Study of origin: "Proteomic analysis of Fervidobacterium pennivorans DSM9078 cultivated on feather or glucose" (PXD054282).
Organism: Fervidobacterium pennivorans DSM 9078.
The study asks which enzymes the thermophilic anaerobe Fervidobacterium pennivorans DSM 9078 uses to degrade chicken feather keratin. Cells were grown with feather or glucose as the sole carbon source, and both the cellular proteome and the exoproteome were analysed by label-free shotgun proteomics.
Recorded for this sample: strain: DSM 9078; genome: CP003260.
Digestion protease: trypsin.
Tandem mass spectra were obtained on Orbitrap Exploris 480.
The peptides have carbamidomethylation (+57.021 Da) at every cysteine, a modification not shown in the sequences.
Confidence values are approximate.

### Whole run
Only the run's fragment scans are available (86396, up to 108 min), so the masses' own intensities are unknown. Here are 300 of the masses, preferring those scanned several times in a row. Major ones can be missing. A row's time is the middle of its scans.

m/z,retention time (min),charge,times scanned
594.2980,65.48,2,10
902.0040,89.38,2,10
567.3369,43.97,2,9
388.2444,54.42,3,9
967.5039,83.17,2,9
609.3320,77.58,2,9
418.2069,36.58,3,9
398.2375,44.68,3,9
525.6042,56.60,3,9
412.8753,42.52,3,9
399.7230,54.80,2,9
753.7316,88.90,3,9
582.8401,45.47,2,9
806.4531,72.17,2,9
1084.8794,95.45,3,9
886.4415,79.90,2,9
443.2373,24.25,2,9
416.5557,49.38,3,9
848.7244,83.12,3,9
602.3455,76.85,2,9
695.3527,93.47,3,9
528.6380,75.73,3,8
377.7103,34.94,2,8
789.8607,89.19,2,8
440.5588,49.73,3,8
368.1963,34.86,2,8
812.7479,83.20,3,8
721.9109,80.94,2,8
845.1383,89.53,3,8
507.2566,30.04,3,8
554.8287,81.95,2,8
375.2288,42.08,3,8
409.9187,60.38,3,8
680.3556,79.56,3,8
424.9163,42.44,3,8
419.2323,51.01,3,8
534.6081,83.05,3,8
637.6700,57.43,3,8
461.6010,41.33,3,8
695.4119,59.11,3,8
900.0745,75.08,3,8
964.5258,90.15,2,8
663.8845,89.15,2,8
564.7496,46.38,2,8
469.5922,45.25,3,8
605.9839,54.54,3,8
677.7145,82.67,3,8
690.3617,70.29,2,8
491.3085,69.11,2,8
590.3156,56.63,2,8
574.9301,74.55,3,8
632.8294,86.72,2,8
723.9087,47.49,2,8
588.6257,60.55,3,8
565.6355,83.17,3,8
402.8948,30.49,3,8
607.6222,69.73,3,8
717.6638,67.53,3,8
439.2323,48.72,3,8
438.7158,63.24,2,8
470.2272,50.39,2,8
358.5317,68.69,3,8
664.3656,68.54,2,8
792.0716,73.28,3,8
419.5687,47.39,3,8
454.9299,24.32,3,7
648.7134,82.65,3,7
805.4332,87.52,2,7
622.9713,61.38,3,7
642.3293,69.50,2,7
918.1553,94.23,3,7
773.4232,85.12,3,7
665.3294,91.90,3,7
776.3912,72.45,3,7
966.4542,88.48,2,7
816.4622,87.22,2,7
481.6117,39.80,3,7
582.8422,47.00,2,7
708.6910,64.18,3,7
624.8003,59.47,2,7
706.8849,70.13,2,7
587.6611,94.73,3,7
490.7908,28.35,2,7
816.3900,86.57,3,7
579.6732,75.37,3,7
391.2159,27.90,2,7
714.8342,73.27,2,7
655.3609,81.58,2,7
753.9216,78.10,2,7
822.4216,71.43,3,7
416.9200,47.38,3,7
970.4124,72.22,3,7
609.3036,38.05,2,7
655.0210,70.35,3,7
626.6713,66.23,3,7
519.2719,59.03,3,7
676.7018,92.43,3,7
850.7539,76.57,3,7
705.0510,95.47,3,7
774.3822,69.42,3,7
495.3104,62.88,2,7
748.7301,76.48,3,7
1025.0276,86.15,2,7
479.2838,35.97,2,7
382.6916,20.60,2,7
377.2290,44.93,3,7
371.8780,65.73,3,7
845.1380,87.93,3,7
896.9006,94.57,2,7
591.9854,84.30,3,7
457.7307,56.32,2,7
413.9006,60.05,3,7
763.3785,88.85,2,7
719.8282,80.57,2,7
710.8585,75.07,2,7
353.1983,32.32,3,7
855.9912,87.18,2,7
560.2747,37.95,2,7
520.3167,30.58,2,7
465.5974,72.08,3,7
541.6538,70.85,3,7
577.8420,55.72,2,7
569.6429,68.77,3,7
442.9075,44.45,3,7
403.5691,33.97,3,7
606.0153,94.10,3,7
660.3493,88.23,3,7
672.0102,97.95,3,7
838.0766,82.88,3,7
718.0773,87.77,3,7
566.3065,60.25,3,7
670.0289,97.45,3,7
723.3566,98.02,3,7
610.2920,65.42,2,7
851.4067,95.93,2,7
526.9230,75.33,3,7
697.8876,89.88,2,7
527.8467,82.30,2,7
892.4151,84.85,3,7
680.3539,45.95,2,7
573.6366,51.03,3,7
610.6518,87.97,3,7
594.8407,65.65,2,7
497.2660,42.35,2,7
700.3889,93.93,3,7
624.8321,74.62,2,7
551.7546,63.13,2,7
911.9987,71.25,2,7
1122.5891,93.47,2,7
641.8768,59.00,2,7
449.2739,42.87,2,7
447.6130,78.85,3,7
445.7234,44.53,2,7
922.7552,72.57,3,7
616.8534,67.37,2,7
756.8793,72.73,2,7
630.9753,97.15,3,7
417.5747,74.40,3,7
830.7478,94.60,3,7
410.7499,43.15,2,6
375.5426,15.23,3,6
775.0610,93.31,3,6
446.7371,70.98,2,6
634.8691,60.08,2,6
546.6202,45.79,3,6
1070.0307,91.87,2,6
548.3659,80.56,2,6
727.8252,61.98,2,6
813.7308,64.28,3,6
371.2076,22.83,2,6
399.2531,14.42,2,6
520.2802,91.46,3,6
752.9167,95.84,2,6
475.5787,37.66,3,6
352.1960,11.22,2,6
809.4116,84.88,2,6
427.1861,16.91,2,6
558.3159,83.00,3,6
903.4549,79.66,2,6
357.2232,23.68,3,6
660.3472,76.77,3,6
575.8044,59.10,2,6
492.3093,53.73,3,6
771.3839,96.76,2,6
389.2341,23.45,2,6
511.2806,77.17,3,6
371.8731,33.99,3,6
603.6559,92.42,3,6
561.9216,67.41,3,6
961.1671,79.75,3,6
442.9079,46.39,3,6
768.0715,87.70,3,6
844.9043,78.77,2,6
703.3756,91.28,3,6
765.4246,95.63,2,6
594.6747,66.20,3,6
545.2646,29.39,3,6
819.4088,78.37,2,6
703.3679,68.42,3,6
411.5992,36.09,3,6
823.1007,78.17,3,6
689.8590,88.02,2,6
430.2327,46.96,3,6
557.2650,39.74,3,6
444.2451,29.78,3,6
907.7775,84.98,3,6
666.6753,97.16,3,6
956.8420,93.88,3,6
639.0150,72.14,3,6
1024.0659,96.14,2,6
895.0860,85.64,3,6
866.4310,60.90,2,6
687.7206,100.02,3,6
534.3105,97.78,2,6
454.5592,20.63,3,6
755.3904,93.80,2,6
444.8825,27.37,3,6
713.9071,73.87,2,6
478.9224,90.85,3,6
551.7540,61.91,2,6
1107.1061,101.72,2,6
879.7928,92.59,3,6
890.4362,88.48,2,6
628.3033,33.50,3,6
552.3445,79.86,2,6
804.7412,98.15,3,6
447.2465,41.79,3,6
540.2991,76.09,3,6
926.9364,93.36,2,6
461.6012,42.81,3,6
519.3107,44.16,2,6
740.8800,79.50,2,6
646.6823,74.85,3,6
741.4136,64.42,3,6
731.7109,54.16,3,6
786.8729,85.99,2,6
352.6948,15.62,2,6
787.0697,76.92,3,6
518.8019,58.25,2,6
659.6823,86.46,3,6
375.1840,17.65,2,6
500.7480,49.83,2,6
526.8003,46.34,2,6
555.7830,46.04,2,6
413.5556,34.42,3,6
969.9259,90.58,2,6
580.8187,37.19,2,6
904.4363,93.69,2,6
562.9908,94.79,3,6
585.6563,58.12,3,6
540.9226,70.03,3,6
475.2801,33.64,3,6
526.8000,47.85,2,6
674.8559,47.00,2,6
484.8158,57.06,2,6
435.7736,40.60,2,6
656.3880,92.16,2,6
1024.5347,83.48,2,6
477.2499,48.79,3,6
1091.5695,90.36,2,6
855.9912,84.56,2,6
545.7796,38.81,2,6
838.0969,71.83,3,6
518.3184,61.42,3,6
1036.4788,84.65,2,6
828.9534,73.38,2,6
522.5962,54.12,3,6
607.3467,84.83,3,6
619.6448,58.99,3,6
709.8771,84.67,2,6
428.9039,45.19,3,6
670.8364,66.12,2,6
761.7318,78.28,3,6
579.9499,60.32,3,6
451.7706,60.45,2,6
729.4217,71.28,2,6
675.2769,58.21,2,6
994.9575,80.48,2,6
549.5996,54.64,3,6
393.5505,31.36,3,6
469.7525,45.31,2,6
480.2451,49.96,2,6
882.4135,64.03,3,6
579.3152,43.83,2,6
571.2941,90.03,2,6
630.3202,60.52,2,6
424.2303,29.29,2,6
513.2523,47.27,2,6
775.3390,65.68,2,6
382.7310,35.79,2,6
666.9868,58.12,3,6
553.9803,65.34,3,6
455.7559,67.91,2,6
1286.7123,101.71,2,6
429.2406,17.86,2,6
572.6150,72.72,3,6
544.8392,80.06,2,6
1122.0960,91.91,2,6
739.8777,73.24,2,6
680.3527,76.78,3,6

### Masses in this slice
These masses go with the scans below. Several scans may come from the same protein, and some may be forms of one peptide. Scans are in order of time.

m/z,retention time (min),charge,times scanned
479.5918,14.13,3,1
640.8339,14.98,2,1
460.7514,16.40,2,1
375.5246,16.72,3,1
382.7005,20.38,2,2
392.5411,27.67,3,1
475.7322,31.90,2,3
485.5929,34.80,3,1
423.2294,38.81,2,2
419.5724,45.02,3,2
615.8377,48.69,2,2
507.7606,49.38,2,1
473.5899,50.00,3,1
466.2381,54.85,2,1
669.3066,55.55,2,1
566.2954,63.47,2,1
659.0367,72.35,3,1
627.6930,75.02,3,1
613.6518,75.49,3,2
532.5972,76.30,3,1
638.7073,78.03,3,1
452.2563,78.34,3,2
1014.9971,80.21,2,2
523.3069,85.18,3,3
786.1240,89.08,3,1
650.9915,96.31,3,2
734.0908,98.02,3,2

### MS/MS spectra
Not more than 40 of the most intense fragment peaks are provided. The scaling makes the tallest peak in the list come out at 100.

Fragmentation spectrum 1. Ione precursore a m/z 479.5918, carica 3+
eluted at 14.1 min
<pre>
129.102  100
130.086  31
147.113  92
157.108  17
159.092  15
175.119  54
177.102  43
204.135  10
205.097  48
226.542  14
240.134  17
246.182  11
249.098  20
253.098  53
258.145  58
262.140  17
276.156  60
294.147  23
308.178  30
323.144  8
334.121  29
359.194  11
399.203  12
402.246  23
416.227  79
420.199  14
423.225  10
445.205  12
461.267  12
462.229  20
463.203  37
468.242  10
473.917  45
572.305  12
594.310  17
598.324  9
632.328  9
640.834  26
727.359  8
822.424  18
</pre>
Peptide candidates:
#1 RHGATAVEHFRR | 99%
From: Glutamate--tRNA ligase (gltX, H9UC47)
Annotation:
mz,ion
175.119,y_1
308.178,y_4(2+)
572.305,y_10(2+)
640.834,y_11(2+)
262.140,b_5(2+)
594.310,b_6
822.424,b_8
157.108,y_1-H2O
461.267,y_3-NH3
598.324,y_4-NH3
727.359,y_5-NH3
276.156,b_2-H2O
473.917,p-NH3(3+)

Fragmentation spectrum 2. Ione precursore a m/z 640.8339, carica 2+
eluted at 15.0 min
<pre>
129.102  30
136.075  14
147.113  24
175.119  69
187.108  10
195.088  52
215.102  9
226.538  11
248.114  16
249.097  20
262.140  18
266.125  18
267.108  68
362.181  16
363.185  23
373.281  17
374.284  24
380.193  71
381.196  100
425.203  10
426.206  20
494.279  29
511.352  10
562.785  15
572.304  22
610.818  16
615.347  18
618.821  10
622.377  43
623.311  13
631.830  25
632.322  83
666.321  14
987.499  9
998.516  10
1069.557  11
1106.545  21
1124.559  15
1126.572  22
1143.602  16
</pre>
Against scan 1, the neutral mass is about 156.10 Da lighter. Recurring here: scan 1's y_1 and y_10(2+). Shifted by that mass: that scan's b_8 to 666.321 (b_7 here).
Peptide candidates:
#1 HGATAVEHFRR | 99%
From: Glutamate--tRNA ligase (gltX, H9UC47)
Annotation:
mz,ion
175.119,y_1
615.347,y_4
1143.602,y_10
572.304,y_10(2+)
195.088,b_2
266.125,b_3
666.321,b_7
1106.545,b_10
998.516,y_8-NH3
1069.557,y_9-NH3
1126.572,y_10-NH3
248.114,b_3-H2O
631.830,p-H2O(2+)
632.322,p-NH3(2+)

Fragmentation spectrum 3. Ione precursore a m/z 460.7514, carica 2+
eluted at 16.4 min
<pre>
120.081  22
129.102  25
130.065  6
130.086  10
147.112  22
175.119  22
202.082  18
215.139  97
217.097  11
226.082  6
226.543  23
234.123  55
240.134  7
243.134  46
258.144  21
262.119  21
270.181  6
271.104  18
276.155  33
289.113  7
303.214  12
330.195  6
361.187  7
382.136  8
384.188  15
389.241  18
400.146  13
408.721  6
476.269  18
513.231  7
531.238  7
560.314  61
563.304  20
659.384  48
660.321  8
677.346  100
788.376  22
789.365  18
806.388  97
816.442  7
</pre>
Peptide candidates:
#1 NFVGAEKR | 95%
From: Glutamate--tRNA ligase (gltX, H9UC47)
Annotation:
mz,ion
175.119,y_1
303.214,y_2
560.314,y_5
659.384,y_6
330.195,y_6(2+)
262.119,b_2
361.187,b_3
234.123,a_2
120.081,immonium F
Probable second peptide in the scan: IENSSIEK (2+, m/z 460.24): y_1 147.112, b_2 243.134, y_2 276.155, y_3 389.241, y_4 476.269, b_5 531.238, y_5 563.304, y_6 677.346, y_7 806.388

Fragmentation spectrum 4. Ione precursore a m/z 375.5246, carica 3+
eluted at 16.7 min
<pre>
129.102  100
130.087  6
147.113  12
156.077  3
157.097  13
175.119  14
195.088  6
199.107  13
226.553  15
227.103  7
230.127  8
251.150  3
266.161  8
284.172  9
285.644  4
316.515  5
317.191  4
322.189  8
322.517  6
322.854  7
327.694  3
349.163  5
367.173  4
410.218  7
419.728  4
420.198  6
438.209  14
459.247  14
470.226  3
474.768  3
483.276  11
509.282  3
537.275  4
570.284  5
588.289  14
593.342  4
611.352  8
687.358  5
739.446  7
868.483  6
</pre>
Compared with scan 2, the neutral mass is about 156.10 Da lighter. Shared peaks include that scan's b_2 and y_1. Shifted by that mass: that scan's y_4 to 459.247 (y_3 here).
Peptide candidates:
#1 HGATAVEHFR | 99%
From: Glutamate--tRNA ligase (gltX, H9UC47)
Annotation:
mz,ion
175.119,y_1
322.189,y_2
459.247,y_3
230.127,y_3(2+)
588.289,y_4
687.358,y_5
195.088,b_2
367.173,b_4
438.209,b_5
537.275,b_6
570.284,y_4-H2O
285.644,y_4-H2O(2+)
349.163,b_4-H2O
420.198,b_5-H2O
410.218,a_5
509.282,a_6

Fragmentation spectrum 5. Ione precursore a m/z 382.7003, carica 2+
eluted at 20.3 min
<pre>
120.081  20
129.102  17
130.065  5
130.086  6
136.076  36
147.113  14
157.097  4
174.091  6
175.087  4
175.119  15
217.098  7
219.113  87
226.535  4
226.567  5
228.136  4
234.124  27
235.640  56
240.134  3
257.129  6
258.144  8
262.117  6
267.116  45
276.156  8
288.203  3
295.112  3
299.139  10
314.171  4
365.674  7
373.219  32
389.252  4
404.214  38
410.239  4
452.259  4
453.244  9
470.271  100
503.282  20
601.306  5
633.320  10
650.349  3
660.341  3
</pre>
Compared with scan 3, this peptide measures about 156.10 Da lighter. Recurring here: scan 3's b_2. Shifted by that mass: that scan's y_2 to 147.113 (y_1 here), y_5 to 404.214 (y_4 here), y_6 to 503.282 (y_5 here).
Peptide candidates:
#1 NFVGAEK | 99%
From: Glutamate--tRNA ligase (gltX, H9UC47)
Annotation:
mz,ion
147.113,y_1
276.156,y_2
404.214,y_4
503.282,y_5
650.349,y_6
262.117,b_2
129.102,y_1-H2O
130.086,y_1-NH3
258.144,y_2-H2O
633.320,y_6-NH3
234.124,a_2
228.136,internal VGA
120.081,immonium F

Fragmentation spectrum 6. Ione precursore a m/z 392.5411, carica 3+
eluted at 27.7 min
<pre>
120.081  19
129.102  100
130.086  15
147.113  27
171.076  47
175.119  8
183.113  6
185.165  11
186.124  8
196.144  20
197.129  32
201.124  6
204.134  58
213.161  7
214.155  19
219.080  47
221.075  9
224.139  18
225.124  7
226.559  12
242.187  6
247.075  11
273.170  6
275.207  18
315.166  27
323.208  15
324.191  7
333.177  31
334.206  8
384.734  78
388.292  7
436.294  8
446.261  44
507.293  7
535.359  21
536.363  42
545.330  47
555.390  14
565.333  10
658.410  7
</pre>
Peptide candidates:
#1 EVLEICREK | 60%
From: Glutamate--tRNA ligase (gltX, H9UC47), if the peptide is right
Annotation:
mz,ion
147.113,y_1
129.102,y_1-H2O
130.086,y_1-NH3
324.191,b_3-H2O
201.124,a_2

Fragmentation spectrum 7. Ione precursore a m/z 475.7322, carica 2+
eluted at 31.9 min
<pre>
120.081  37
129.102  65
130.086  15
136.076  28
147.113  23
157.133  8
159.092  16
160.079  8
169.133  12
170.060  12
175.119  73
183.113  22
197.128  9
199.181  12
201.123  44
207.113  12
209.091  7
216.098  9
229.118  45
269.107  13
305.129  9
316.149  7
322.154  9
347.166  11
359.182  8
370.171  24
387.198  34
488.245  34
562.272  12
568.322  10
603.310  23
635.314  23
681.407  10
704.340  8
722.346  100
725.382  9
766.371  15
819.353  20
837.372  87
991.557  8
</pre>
Peptide candidates:
#1 IDSFTPDR | 99%
From: Glutamate--tRNA ligase (gltX, H9UC47)
Annotation:
mz,ion
175.119,y_1
387.198,y_3
488.245,y_4
635.314,y_5
722.346,y_6
837.372,y_7
229.118,b_2
316.149,b_3
370.171,y_3-NH3
704.340,y_6-H2O
201.123,a_2
120.081,immonium F

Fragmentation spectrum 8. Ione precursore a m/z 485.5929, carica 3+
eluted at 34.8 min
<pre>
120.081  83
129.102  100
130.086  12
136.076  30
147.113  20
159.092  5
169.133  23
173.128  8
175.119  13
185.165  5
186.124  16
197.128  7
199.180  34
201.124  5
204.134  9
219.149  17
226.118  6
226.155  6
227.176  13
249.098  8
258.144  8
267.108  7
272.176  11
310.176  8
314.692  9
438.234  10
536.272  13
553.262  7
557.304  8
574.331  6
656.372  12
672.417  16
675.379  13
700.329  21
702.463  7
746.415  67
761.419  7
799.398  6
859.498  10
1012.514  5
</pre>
Peptide candidates:
#1 ISNKNVVFDYQK | 99%
From: Glutamate--tRNA ligase (gltX, H9UC47)
Annotation:
mz,ion
147.113,y_1
438.234,y_3
553.262,y_4
700.329,y_5
799.398,y_6
1012.514,y_8
201.124,b_2
557.304,b_5
656.372,b_6
129.102,y_1-H2O
130.086,y_1-NH3
258.144,y_2-NH3
173.128,a_2
120.081,immonium F
136.076,immonium Y

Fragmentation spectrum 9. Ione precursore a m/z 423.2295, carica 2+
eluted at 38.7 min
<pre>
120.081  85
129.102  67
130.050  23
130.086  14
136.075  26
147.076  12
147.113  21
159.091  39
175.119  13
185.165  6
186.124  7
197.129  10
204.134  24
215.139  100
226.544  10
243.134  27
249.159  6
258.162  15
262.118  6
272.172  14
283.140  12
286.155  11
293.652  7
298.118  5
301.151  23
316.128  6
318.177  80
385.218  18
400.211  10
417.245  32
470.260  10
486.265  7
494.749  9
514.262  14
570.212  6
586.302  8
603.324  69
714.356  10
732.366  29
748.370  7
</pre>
Peptide candidates:
#1 LEWVNGK | 99%
From: Glutamate--tRNA ligase (gltX, H9UC47)
Annotation:
mz,ion
147.113,y_1
204.134,y_2
318.177,y_3
417.245,y_4
603.324,y_5
732.366,y_6
243.134,b_2
129.102,y_1-H2O
130.086,y_1-NH3
186.124,y_2-H2O
301.151,y_3-NH3
586.302,y_5-NH3
293.652,y_5-NH3(2+)
714.356,y_6-H2O
215.139,a_2
258.162,internal WV-CO
286.155,internal WV
298.118,internal EW-H2O
316.128,internal EW
159.091,immonium W

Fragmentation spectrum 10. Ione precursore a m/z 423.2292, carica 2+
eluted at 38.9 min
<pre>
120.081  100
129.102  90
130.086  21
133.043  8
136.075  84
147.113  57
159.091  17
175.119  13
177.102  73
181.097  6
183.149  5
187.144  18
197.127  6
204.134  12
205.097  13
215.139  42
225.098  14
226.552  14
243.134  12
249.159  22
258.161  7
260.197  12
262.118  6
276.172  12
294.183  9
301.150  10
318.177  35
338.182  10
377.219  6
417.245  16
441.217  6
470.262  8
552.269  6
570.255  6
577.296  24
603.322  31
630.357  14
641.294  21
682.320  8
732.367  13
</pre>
The same precursor as scan 9 and at about the same time. Shared peaks include scan 9's b_2, y_1, y_2, y_3, y_4, y_5 and y_6.
Peptide candidates:
#1 LEWVNGK | 99%
From: Glutamate--tRNA ligase (gltX, H9UC47)
Annotation:
mz,ion
147.113,y_1
204.134,y_2
318.177,y_3
417.245,y_4
603.322,y_5
732.367,y_6
243.134,b_2
129.102,y_1-H2O
130.086,y_1-NH3
301.150,y_3-NH3
682.320,b_6-NH3
215.139,a_2
159.091,immonium W

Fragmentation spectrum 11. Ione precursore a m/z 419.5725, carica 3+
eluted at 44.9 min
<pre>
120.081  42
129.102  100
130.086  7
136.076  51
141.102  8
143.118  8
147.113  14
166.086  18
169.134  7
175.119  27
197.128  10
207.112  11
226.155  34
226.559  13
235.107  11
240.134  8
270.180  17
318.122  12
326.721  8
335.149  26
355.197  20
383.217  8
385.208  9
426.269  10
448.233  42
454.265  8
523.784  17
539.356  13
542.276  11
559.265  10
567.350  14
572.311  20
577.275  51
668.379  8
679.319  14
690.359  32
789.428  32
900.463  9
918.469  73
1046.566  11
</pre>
Peptide candidates:
#1 IPKEVLEICR | 99%
From: Glutamate--tRNA ligase (gltX, H9UC47)
Annotation:
mz,ion
175.119,y_1
335.149,y_2
448.233,y_3
577.275,y_4
690.359,y_5
789.428,y_6
918.469,y_7
1046.566,y_8
523.784,y_8(2+)
572.311,y_9(2+)
567.350,b_5
318.122,y_2-NH3
559.265,y_4-H2O
900.463,y_7-H2O
539.356,a_5
226.155,internal PK
355.197,internal PKE
454.265,internal PKEV

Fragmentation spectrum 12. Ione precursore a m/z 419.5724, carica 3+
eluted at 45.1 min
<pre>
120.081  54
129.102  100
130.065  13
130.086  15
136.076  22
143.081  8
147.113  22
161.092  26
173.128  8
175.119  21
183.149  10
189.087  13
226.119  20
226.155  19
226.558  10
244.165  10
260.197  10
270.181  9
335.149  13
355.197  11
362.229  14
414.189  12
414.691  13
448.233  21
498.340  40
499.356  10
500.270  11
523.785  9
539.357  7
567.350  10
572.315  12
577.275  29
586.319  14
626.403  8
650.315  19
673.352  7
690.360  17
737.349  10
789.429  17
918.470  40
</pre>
Same precursor as scan 11 and at about the same time. Shared peaks include scan 11's y_2, y_3, y_4, y_5, y_6, y_7, y_8(2+) and y_9(2+).
Peptide candidates:
#1 IPKEVLEICR | 99%
From: Glutamate--tRNA ligase (gltX, H9UC47)
Annotation:
mz,ion
175.119,y_1
335.149,y_2
448.233,y_3
577.275,y_4
690.360,y_5
789.429,y_6
918.470,y_7
523.785,y_8(2+)
572.315,y_9(2+)
567.350,b_5
183.149,a_2
539.357,a_5
355.197,internal PKE

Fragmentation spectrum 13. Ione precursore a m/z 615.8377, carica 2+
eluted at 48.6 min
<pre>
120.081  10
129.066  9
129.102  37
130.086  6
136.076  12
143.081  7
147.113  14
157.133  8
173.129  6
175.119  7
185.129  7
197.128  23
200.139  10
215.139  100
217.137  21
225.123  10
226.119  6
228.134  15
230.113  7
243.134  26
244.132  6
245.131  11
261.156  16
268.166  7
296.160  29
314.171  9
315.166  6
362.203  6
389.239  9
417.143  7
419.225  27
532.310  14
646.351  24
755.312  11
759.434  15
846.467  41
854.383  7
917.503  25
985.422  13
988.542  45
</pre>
Peptide candidates:
#1 EIAASLNIGTNK | 99%
From: Glutamate--tRNA ligase (gltX, H9UC47)
Annotation:
mz,ion
147.113,y_1
261.156,y_2
362.203,y_3
419.225,y_4
532.310,y_5
646.351,y_6
759.434,y_7
846.467,y_8
917.503,y_9
988.542,y_10
243.134,b_2
314.171,b_3
129.102,y_1-H2O
130.086,y_1-NH3
244.132,y_2-NH3
315.166,y_6-NH3(2+)
225.123,b_2-H2O
296.160,b_3-H2O
215.139,a_2
143.081,internal AA
157.133,internal IA-CO
185.129,internal IA
200.139,internal LN-CO
228.134,internal LN
230.113,internal AAS

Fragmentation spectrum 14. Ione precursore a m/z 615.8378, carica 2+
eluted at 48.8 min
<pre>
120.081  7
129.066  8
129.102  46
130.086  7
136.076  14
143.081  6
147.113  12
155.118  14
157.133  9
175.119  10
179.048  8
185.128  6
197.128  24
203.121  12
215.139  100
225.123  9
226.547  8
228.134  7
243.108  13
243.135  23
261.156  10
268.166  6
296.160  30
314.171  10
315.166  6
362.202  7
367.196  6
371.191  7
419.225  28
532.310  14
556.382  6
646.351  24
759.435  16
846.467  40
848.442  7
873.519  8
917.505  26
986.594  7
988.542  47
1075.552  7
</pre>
Same precursor as scan 13 and at about the same time. Recurring here: scan 13's y_3, y_4, y_5, y_6, y_7, y_8, y_9 and y_10.
Peptide candidates:
#1 EIAASLNIGTNK | 99%
From: Glutamate--tRNA ligase (gltX, H9UC47)
Annotation:
mz,ion
147.113,y_1
261.156,y_2
362.202,y_3
419.225,y_4
532.310,y_5
646.351,y_6
759.435,y_7
846.467,y_8
917.505,y_9
988.542,y_10
243.135,b_2
314.171,b_3
129.102,y_1-H2O
130.086,y_1-NH3
315.166,y_6-NH3(2+)
225.123,b_2-H2O
296.160,b_3-H2O
367.196,b_4-H2O
215.139,a_2
143.081,internal AA
157.133,internal IA-CO
185.128,internal IA
228.134,internal LN

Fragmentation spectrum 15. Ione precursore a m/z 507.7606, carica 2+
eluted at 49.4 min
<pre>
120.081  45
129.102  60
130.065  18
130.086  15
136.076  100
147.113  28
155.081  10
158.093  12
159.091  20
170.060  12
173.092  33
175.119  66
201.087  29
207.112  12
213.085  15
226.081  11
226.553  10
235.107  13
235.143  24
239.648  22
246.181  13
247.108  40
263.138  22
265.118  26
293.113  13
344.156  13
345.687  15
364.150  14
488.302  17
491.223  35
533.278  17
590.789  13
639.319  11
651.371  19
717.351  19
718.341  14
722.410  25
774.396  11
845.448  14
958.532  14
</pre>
Peptide candidates:
#1 EYAYELVK | 99%
From: Glutamate--tRNA ligase (gltX, H9UC47)
Annotation:
mz,ion
147.113,y_1
246.181,y_2
651.371,y_5
722.410,y_6
293.113,b_2
364.150,b_3
129.102,y_1-H2O
130.086,y_1-NH3
265.118,a_2
136.076,immonium Y

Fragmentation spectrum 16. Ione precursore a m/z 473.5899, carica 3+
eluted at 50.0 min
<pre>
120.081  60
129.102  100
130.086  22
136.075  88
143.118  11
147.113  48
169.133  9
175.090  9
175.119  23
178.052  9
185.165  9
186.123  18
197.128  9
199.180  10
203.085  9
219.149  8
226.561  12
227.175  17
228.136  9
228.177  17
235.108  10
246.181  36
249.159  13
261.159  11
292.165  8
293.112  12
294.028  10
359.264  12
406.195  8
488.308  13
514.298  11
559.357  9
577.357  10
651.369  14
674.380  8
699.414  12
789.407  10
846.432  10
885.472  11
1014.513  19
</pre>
Against scan 15, the neutral mass is about 404.24 Da heavier. Recurring here: scan 15's y_1, y_2 and y_5.
Peptide candidates:
#1 LYKEYAYELVK | 99%
From: Glutamate--tRNA ligase (gltX, H9UC47)
Annotation:
mz,ion
147.113,y_1
246.181,y_2
359.264,y_3
488.308,y_4
651.369,y_5
885.472,y_7
1014.513,y_8
129.102,y_1-H2O
130.086,y_1-NH3
249.159,a_2
406.195,internal YEL
136.075,immonium Y

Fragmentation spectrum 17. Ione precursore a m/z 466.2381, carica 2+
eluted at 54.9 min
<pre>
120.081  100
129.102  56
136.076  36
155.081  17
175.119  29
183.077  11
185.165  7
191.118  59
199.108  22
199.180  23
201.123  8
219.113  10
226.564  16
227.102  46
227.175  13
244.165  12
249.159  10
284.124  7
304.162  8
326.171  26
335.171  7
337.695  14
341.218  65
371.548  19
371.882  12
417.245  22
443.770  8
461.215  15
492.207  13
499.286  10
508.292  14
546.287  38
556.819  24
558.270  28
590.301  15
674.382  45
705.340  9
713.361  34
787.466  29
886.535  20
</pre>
Peptide candidates:
#1 AFGWEPPK | 40%
From: Glutamate--tRNA ligase (gltX, H9UC47), if the peptide is right
Annotation:
mz,ion
244.165,y_2
341.218,y_3
713.361,y_6
219.113,b_2
129.102,y_1-H2O
191.118,a_2
120.081,immonium F

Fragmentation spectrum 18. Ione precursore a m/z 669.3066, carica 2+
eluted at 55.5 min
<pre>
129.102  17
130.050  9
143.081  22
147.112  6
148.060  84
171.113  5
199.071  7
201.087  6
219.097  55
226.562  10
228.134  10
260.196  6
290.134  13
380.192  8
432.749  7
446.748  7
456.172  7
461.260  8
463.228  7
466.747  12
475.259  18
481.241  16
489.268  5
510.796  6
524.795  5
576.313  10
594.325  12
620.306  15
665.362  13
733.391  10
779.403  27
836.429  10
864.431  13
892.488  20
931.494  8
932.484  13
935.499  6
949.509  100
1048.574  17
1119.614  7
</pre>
Peptide candidates:
#1 ESEQMIMNDLK | 90%
From: Glutamate--tRNA ligase (gltX, H9UC47)
Annotation:
mz,ion
147.112,y_1
260.196,y_2
489.268,y_4
620.306,y_5
733.391,y_6
864.431,y_7
129.102,y_1-H2O
199.071,b_2-H2O
456.172,b_4-H2O

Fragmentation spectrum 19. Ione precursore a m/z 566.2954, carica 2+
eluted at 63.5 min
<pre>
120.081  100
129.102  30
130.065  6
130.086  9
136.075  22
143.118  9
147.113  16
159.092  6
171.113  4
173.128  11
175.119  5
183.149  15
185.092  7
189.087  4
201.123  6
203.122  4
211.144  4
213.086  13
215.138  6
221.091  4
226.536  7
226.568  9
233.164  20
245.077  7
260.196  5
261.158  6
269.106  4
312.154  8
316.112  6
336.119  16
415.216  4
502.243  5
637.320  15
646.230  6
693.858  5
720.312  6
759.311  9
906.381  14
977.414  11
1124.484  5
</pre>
Peptide candidates:
#1 HMDDFIILK | 80%
From: Glutamate--tRNA ligase (gltX, H9UC47), if the peptide is right
Annotation:
mz,ion
147.113,y_1
260.196,y_2
269.106,b_2
646.230,b_5
759.311,b_6
129.102,y_1-H2O
130.086,y_1-NH3
120.081,immonium F

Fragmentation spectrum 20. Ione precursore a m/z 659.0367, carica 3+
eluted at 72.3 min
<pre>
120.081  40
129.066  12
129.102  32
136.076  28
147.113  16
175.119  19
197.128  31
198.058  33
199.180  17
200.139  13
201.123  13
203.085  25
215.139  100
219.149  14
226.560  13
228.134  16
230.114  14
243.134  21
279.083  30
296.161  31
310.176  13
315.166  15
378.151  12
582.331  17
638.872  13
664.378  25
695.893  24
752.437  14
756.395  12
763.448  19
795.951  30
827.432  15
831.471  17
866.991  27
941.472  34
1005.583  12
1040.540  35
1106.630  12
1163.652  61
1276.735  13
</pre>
Compared with scan 14, this peptide measures about 744.43 Da heavier. Recurring here: scan 14's b_2. Moved by the same mass: that scan's y_2 to 1005.583 (y_8 here), y_3 to 1106.630 (y_9 here), y_4 to 1163.652 (y_10 here), y_5 to 1276.735 (y_11 here).
Peptide candidates:
#1 EIAASLNIGTNKVFQTIR | 99%
From: Glutamate--tRNA ligase (gltX, H9UC47)
Annotation:
mz,ion
175.119,y_1
664.378,y_5
763.448,y_6
1005.583,y_8
1106.630,y_9
1163.652,y_10
582.331,y_10(2+)
1276.735,y_11
638.872,y_11(2+)
695.893,y_12(2+)
752.437,y_13(2+)
795.951,y_14(2+)
831.471,y_15(2+)
866.991,y_16(2+)
243.134,b_2
296.161,b_3-H2O
215.139,a_2
200.139,internal LN-CO
201.123,internal SL
228.134,internal LN
230.114,internal QT
315.166,internal SLN
120.081,immonium F
Probable second peptide in the scan: M[Oxidation]MVNAFAEVYK (2+, m/z 659.81): y_1 147.113, b_2 279.083, y_2 310.176, b_3 378.151, y_6 756.395, y_7 827.432, y_8 941.472, y_9 1040.540

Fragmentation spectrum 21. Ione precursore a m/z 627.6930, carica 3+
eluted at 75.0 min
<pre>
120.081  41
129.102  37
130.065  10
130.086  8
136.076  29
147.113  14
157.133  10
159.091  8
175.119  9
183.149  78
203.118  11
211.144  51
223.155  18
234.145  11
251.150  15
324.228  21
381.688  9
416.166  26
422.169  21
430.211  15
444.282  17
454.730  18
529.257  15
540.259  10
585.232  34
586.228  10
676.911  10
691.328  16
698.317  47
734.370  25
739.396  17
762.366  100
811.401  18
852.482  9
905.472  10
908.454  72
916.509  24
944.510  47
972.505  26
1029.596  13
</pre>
Peptide candidates:
#1 FMHIPLILGADKTPLSK | 90%
From: Glutamate--tRNA ligase (gltX, H9UC47)
Annotation:
mz,ion
147.113,y_1
234.145,y_2
444.282,y_4
916.509,y_9
1029.596,y_10
676.911,y_13(2+)
529.257,b_4
739.396,b_6
852.482,b_7
129.102,y_1-H2O
130.086,y_1-NH3
120.081,immonium F

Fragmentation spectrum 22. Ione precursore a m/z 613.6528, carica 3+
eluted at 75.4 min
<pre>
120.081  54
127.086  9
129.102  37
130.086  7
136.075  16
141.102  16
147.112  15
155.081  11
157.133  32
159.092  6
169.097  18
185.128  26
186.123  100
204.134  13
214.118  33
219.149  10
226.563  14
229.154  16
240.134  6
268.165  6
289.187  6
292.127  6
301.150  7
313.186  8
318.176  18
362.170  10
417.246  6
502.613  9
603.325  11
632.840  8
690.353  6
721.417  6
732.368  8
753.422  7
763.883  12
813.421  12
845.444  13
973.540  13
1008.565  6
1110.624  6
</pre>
Against scan 9, this peptide measures about 993.49 Da heavier. Recurring here: scan 9's y_1, y_2, y_3, y_4, y_5 and y_6.
Peptide candidates:
#1 NVVFDYQKLEWVNGK | 99%
From: Glutamate--tRNA ligase (gltX, H9UC47)
Annotation:
mz,ion
147.112,y_1
204.134,y_2
318.176,y_3
417.246,y_4
603.325,y_5
732.368,y_6
845.444,y_7
973.540,y_8
632.840,y_10(2+)
690.353,y_11(2+)
763.883,y_12(2+)
813.421,y_13(2+)
214.118,b_2
313.186,b_3
129.102,y_1-H2O
130.086,y_1-NH3
301.150,y_3-NH3
186.123,a_2
292.127,internal YQ
362.170,internal VFD
120.081,immonium F
136.075,immonium Y
159.092,immonium W

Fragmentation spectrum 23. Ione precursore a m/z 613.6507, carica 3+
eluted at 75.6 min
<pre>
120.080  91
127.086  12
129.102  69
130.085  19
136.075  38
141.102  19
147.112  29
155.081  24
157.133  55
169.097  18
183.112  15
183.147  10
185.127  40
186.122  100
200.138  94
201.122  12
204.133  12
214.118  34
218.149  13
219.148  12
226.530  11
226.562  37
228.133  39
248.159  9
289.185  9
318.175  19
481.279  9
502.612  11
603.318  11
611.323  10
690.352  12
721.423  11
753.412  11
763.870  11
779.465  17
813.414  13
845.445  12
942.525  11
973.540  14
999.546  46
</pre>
Same precursor as scan 22 and at about the same time. Recurring here: scan 22's y_2, y_3, y_5, y_7, y_8, y_11(2+), y_12(2+) and y_13(2+).
Peptide candidates:
#1 NVVFDYQKLEWVNGK | 99%
From: Glutamate--tRNA ligase (gltX, H9UC47)
Annotation:
mz,ion
147.112,y_1
204.133,y_2
318.175,y_3
603.318,y_5
845.445,y_7
973.540,y_8
690.352,y_11(2+)
763.870,y_12(2+)
813.414,y_13(2+)
214.118,b_2
129.102,y_1-H2O
130.085,y_1-NH3
186.122,a_2
120.080,immonium F
136.075,immonium Y

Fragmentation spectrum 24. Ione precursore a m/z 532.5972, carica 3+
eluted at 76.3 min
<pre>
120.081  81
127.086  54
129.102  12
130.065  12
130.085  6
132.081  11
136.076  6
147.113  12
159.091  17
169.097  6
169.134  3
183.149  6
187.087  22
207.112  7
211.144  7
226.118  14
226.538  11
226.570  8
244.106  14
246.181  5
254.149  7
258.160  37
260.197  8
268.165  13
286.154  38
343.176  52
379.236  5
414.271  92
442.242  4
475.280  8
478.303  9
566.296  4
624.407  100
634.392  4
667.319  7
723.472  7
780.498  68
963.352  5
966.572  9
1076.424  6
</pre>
Peptide candidates:
#1 FSTEHMDDFIILK | 80%
From: Glutamate--tRNA ligase (gltX, H9UC47), if the peptide is right
Annotation:
mz,ion
147.113,y_1
260.197,y_2
566.296,y_9(2+)
963.352,b_8
129.102,y_1-H2O
130.085,y_1-NH3
207.112,a_2
120.081,immonium F

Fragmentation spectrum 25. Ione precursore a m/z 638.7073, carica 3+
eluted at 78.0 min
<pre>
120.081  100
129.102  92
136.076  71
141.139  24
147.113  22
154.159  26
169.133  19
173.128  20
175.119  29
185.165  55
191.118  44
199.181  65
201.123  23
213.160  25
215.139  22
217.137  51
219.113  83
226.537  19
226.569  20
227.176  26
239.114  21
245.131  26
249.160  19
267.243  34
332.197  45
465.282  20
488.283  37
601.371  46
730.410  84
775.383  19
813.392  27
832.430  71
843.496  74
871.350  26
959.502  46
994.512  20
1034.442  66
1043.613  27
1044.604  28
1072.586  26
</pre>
Peptide candidates:
#1 FAKKPEAVSIIELALER | 90%
From: Glutamate--tRNA ligase (gltX, H9UC47)
Annotation:
mz,ion
175.119,y_1
488.283,y_4
601.371,y_5
730.410,y_6
843.496,y_7
1043.613,y_9
219.113,b_2
191.118,a_2
120.081,immonium F

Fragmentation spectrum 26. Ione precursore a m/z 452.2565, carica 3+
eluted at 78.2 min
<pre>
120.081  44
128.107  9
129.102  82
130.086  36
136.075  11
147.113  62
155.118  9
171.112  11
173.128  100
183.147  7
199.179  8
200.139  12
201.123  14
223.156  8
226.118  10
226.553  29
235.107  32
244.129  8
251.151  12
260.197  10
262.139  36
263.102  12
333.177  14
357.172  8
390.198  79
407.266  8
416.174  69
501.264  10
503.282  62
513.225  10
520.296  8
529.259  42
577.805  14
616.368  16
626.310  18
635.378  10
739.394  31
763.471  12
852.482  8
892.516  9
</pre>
Against scan 21, the neutral mass is about 526.31 Da lighter. Recurring here: that scan's b_4, b_6, b_7 and y_1. Moved by the same mass: scan 21's y_9 to 390.198 (y_4 here), y_10 to 503.282 (y_5 here).
Peptide candidates:
#1 FMHIPLILGADK | 99%
From: Glutamate--tRNA ligase (gltX, H9UC47)
Annotation:
mz,ion
147.113,y_1
262.139,y_2
333.177,y_3
390.198,y_4
503.282,y_5
616.368,y_6
416.174,b_3
529.259,b_4
626.310,b_5
739.394,b_6
852.482,b_7
129.102,y_1-H2O
130.086,y_1-NH3
244.129,y_2-H2O
501.264,a_4
171.112,internal LG
223.156,internal HI-CO
251.151,internal HI
120.081,immonium F
Probable second peptide in the scan: TVDFEKLDFLK (3+, m/z 452.25): b_2 201.123, y_2 260.197, y_3 407.266, y_5 635.378, y_6 763.471, y_7 892.516

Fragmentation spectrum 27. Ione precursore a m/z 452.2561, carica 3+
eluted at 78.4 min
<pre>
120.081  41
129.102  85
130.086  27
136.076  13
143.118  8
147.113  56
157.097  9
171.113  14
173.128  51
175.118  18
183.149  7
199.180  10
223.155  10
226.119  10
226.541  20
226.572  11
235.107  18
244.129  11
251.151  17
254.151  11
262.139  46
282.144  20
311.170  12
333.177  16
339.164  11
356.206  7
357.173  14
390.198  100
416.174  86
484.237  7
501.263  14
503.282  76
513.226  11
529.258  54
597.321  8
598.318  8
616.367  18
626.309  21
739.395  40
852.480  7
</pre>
Same precursor as scan 26 and at about the same time. The peaks in common include that scan's b_6, b_7, y_1, y_2, y_3, y_4, y_5 and y_6.
Peptide candidates:
#1 FMHIPLILGADK | 99%
From: Glutamate--tRNA ligase (gltX, H9UC47)
Annotation:
mz,ion
147.113,y_1
262.139,y_2
333.177,y_3
390.198,y_4
503.282,y_5
616.367,y_6
416.174,b_3
529.258,b_4
626.309,b_5
739.395,b_6
852.480,b_7
129.102,y_1-H2O
130.086,y_1-NH3
244.129,y_2-H2O
501.263,a_4
598.318,a_5
143.118,internal LG-CO
171.113,internal LG
223.155,internal HI-CO
251.151,internal HI
120.081,immonium F

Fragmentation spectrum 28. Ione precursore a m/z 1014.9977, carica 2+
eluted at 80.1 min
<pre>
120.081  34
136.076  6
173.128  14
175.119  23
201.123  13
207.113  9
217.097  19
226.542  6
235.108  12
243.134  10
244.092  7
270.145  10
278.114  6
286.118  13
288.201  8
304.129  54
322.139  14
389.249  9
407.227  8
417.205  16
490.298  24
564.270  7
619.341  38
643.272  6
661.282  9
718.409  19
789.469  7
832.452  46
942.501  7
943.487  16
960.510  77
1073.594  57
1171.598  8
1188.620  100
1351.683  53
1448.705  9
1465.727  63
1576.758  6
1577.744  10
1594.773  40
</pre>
Peptide candidates:
#1 FSSLENYDIQNVETTLR | 99%
From: Glutamate--tRNA ligase (gltX, H9UC47)
Annotation:
mz,ion
175.119,y_1
288.201,y_2
389.249,y_3
490.298,y_4
619.341,y_5
718.409,y_6
832.452,y_7
960.510,y_8
1073.594,y_9
1188.620,y_10
1351.683,y_11
1465.727,y_12
1594.773,y_13
235.108,b_2
322.139,b_3
564.270,b_5
942.501,y_8-H2O
943.487,y_8-NH3
1171.598,y_10-NH3
1448.705,y_12-NH3
1576.758,y_13-H2O
1577.744,y_13-NH3
217.097,b_2-H2O
304.129,b_3-H2O
661.282,b_6-NH3
207.113,a_2
173.128,internal SL-CO
201.123,internal SL
243.134,internal LE
244.092,internal EN
278.114,internal NY
120.081,immonium F
136.076,immonium Y

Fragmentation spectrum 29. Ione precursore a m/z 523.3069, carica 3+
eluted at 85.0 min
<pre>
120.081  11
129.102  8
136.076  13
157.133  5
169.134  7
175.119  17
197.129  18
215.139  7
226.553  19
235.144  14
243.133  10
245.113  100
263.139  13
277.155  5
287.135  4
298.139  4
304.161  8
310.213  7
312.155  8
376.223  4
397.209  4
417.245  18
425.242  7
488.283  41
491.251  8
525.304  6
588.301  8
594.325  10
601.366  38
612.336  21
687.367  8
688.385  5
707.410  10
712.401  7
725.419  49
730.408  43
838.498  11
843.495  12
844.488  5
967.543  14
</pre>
Relative to scan 25, this peptide measures about 346.20 Da lighter. Recurring here: that scan's y_1, y_4, y_5, y_6 and y_7.
Peptide candidates:
#1 KPEAVSIIELALER | 99%
From: Glutamate--tRNA ligase (gltX, H9UC47)
Annotation:
mz,ion
175.119,y_1
304.161,y_2
417.245,y_3
488.283,y_4
601.366,y_5
730.408,y_6
843.495,y_7
525.304,b_5
612.336,b_6
725.419,b_7
838.498,b_8
967.543,b_9
287.135,y_2-NH3
712.401,y_6-H2O
594.325,b_6-H2O
707.410,b_7-H2O
215.139,internal IE-CO
243.133,internal IE
298.139,internal PEA
397.209,internal PEAV

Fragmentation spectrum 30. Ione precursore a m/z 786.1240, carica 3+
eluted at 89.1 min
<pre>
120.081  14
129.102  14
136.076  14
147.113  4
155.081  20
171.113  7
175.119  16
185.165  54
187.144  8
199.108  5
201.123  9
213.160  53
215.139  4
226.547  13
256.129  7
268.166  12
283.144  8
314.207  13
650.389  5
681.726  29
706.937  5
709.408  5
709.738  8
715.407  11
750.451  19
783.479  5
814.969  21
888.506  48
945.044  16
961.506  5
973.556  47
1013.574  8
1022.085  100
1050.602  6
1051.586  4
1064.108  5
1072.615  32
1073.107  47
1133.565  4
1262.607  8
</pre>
Peptide candidates:
#1 LVTPGLFESIVVLGKEETIRR | 99%
From: Glutamate--tRNA ligase (gltX, H9UC47)
Annotation:
mz,ion
175.119,y_1
650.389,y_11(2+)
706.937,y_12(2+)
750.451,y_13(2+)
814.969,y_14(2+)
888.506,y_15(2+)
945.044,y_16(2+)
973.556,y_17(2+)
1022.085,y_18(2+)
681.726,y_18(3+)
1072.615,y_19(2+)
715.407,y_19(3+)
213.160,b_2
314.207,b_3
1013.574,b_19(2+)
1064.108,y_19-NH3(2+)
185.165,a_2
155.081,internal PG
171.113,internal GL
187.144,internal TI-CO
199.108,internal TP
201.123,internal VT
215.139,internal TI
256.129,internal TPG
268.166,internal PGL
120.081,immonium F

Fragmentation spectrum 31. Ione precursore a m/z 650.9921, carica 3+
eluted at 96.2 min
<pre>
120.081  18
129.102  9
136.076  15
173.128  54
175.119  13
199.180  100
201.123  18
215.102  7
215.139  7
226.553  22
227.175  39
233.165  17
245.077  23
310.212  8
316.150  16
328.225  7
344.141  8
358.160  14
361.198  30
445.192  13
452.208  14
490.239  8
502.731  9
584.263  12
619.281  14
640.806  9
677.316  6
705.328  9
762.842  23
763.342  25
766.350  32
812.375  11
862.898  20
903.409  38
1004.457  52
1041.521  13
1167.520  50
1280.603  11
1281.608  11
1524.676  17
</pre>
Peptide candidates:
#1 LLTVDELYTHFEEWR | 99%
From: Glutamate--tRNA ligase (gltX, H9UC47)
Annotation:
mz,ion
175.119,y_1
361.198,y_2
490.239,y_3
619.281,y_4
766.350,y_5
903.409,y_6
452.208,y_6(2+)
1004.457,y_7
502.731,y_7(2+)
1167.520,y_8
584.263,y_8(2+)
1280.603,y_9
640.806,y_9(2+)
705.328,y_10(2+)
1524.676,y_11
762.842,y_11(2+)
812.375,y_12(2+)
862.898,y_13(2+)
227.175,b_2
328.225,b_3
310.212,b_3-H2O
199.180,a_2
173.128,internal TV-CO
201.123,internal TV
215.102,internal VD
215.139,internal LT
245.077,internal DE
316.150,internal TVD
358.160,internal DEL
445.192,internal TVDE
120.081,immonium F
136.076,immonium Y
763.342,y_11(2+) 13C
1281.608,y_9 13C

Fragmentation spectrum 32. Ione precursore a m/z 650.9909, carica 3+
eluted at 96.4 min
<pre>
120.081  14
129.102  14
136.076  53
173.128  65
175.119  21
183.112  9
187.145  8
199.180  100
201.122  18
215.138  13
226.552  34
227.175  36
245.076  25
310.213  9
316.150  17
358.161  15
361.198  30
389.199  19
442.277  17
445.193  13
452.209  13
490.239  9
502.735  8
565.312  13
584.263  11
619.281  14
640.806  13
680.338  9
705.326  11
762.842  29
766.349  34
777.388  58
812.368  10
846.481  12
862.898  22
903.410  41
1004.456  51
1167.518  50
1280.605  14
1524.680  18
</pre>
Same precursor as scan 31 and at about the same time. The peaks in common include that scan's y_8(2+), y_9, y_9(2+), y_10(2+), y_11, y_11(2+), y_12(2+) and y_13(2+).
Peptide candidates:
#1 LLTVDELYTHFEEWR | 99%
From: Glutamate--tRNA ligase (gltX, H9UC47)
Annotation:
mz,ion
175.119,y_1
361.198,y_2
490.239,y_3
619.281,y_4
766.349,y_5
903.410,y_6
452.209,y_6(2+)
1004.456,y_7
502.735,y_7(2+)
1167.518,y_8
584.263,y_8(2+)
1280.605,y_9
640.806,y_9(2+)
705.326,y_10(2+)
1524.680,y_11
762.842,y_11(2+)
812.368,y_12(2+)
862.898,y_13(2+)
227.175,b_2
310.213,b_3-H2O
199.180,a_2
173.128,internal TV-CO
183.112,internal TV-H2O
187.145,internal LT-CO
201.122,internal TV
215.138,internal LT
245.076,internal DE
316.150,internal TVD
358.161,internal DEL
445.193,internal TVDE
120.081,immonium F
136.076,immonium Y

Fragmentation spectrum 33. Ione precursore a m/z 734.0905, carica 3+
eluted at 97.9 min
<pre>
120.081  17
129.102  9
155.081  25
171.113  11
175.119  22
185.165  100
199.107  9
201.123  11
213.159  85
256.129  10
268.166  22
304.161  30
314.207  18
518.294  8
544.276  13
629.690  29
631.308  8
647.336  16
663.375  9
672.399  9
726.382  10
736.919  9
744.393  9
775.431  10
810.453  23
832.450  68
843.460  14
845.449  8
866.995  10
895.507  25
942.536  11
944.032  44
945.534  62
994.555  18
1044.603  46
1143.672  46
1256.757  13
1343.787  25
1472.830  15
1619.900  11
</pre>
Relative to scan 30, this peptide measures about 156.10 Da lighter. Shared peaks include that scan's b_2, b_3 and y_1. Moved by the same mass, divided by the ion's charge: that scan's y_13(2+) to 672.399 (y_12(2+) here), y_14(2+) to 736.919 (y_13(2+) here), y_15(2+) to 810.453 (y_14(2+) here), y_16(2+) to 866.995 (y_15(2+) here), y_17(2+) to 895.507 (y_16(2+) here).
Peptide candidates:
#1 LVTPGLFESIVVLGKEETIR | 99%
From: Glutamate--tRNA ligase (gltX, H9UC47)
Annotation:
mz,ion
175.119,y_1
518.294,y_4
647.336,y_5
775.431,y_6
832.450,y_7
945.534,y_8
1044.603,y_9
1143.672,y_10
1256.757,y_11
1343.787,y_12
672.399,y_12(2+)
1472.830,y_13
736.919,y_13(2+)
1619.900,y_14
810.453,y_14(2+)
866.995,y_15(2+)
895.507,y_16(2+)
944.032,y_17(2+)
629.690,y_17(3+)
994.555,y_18(2+)
663.375,y_18(3+)
213.159,b_2
314.207,b_3
185.165,a_2
155.081,internal PG
171.113,internal GL
199.107,internal TP
201.123,internal VT
256.129,internal TPG
268.166,internal PGL
544.276,internal PGLFE
631.308,internal PGLFES
120.081,immonium F

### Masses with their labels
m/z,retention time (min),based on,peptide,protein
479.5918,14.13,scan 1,RHGATAVEHFRR,gltX
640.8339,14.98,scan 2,HGATAVEHFRR,gltX
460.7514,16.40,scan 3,NFVGAEKR,gltX
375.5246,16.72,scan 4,HGATAVEHFR,gltX
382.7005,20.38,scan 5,NFVGAEK,gltX
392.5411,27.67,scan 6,EVLEICREK (uncertain),"gltX, if the peptide is right"
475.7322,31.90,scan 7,IDSFTPDR,gltX
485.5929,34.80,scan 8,ISNKNVVFDYQK,gltX
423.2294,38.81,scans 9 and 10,LEWVNGK,gltX
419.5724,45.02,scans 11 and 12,IPKEVLEICR,gltX
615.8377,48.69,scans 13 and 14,EIAASLNIGTNK,gltX
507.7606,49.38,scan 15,EYAYELVK,gltX
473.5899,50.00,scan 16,LYKEYAYELVK,gltX
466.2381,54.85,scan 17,AFGWEPPK (only a guess),"gltX, if the peptide is right"
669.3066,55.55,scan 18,ESEQMIMNDLK,gltX
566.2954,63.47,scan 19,HMDDFIILK (uncertain),"gltX, if the peptide is right"
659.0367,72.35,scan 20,EIAASLNIGTNKVFQTIR,gltX
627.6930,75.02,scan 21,FMHIPLILGADKTPLSK,gltX
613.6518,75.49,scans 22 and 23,NVVFDYQKLEWVNGK,gltX
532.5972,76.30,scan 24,FSTEHMDDFIILK (uncertain),"gltX, if the peptide is right"
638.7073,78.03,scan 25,FAKKPEAVSIIELALER,gltX
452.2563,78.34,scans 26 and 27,FMHIPLILGADK,gltX
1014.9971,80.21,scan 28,FSSLENYDIQNVETTLR,gltX
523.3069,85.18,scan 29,KPEAVSIIELALER,gltX
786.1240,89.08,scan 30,LVTPGLFESIVVLGKEETIRR,gltX
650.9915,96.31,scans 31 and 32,LLTVDELYTHFEEWR,gltX
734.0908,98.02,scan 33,LVTPGLFESIVVLGKEETIR,gltX

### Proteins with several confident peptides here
- Scans 1, 2, 3, 4, 5, 7, 8, 9, 10, 11, 12, 13, 14, 15, 16, 18, 20, 21, 22, 23, 25, 26, 27, 28, 29, 30, 31, 32 and 33: 23 peptides of Glutamate--tRNA ligase (gltX, H9UC47). These scans cover residues 51-61, 88-98, 215-243, 273-299, 303-335, 366-417 and 424-444 of its 456 residues. Scans 6, 17, 19 and 24 may belong here too.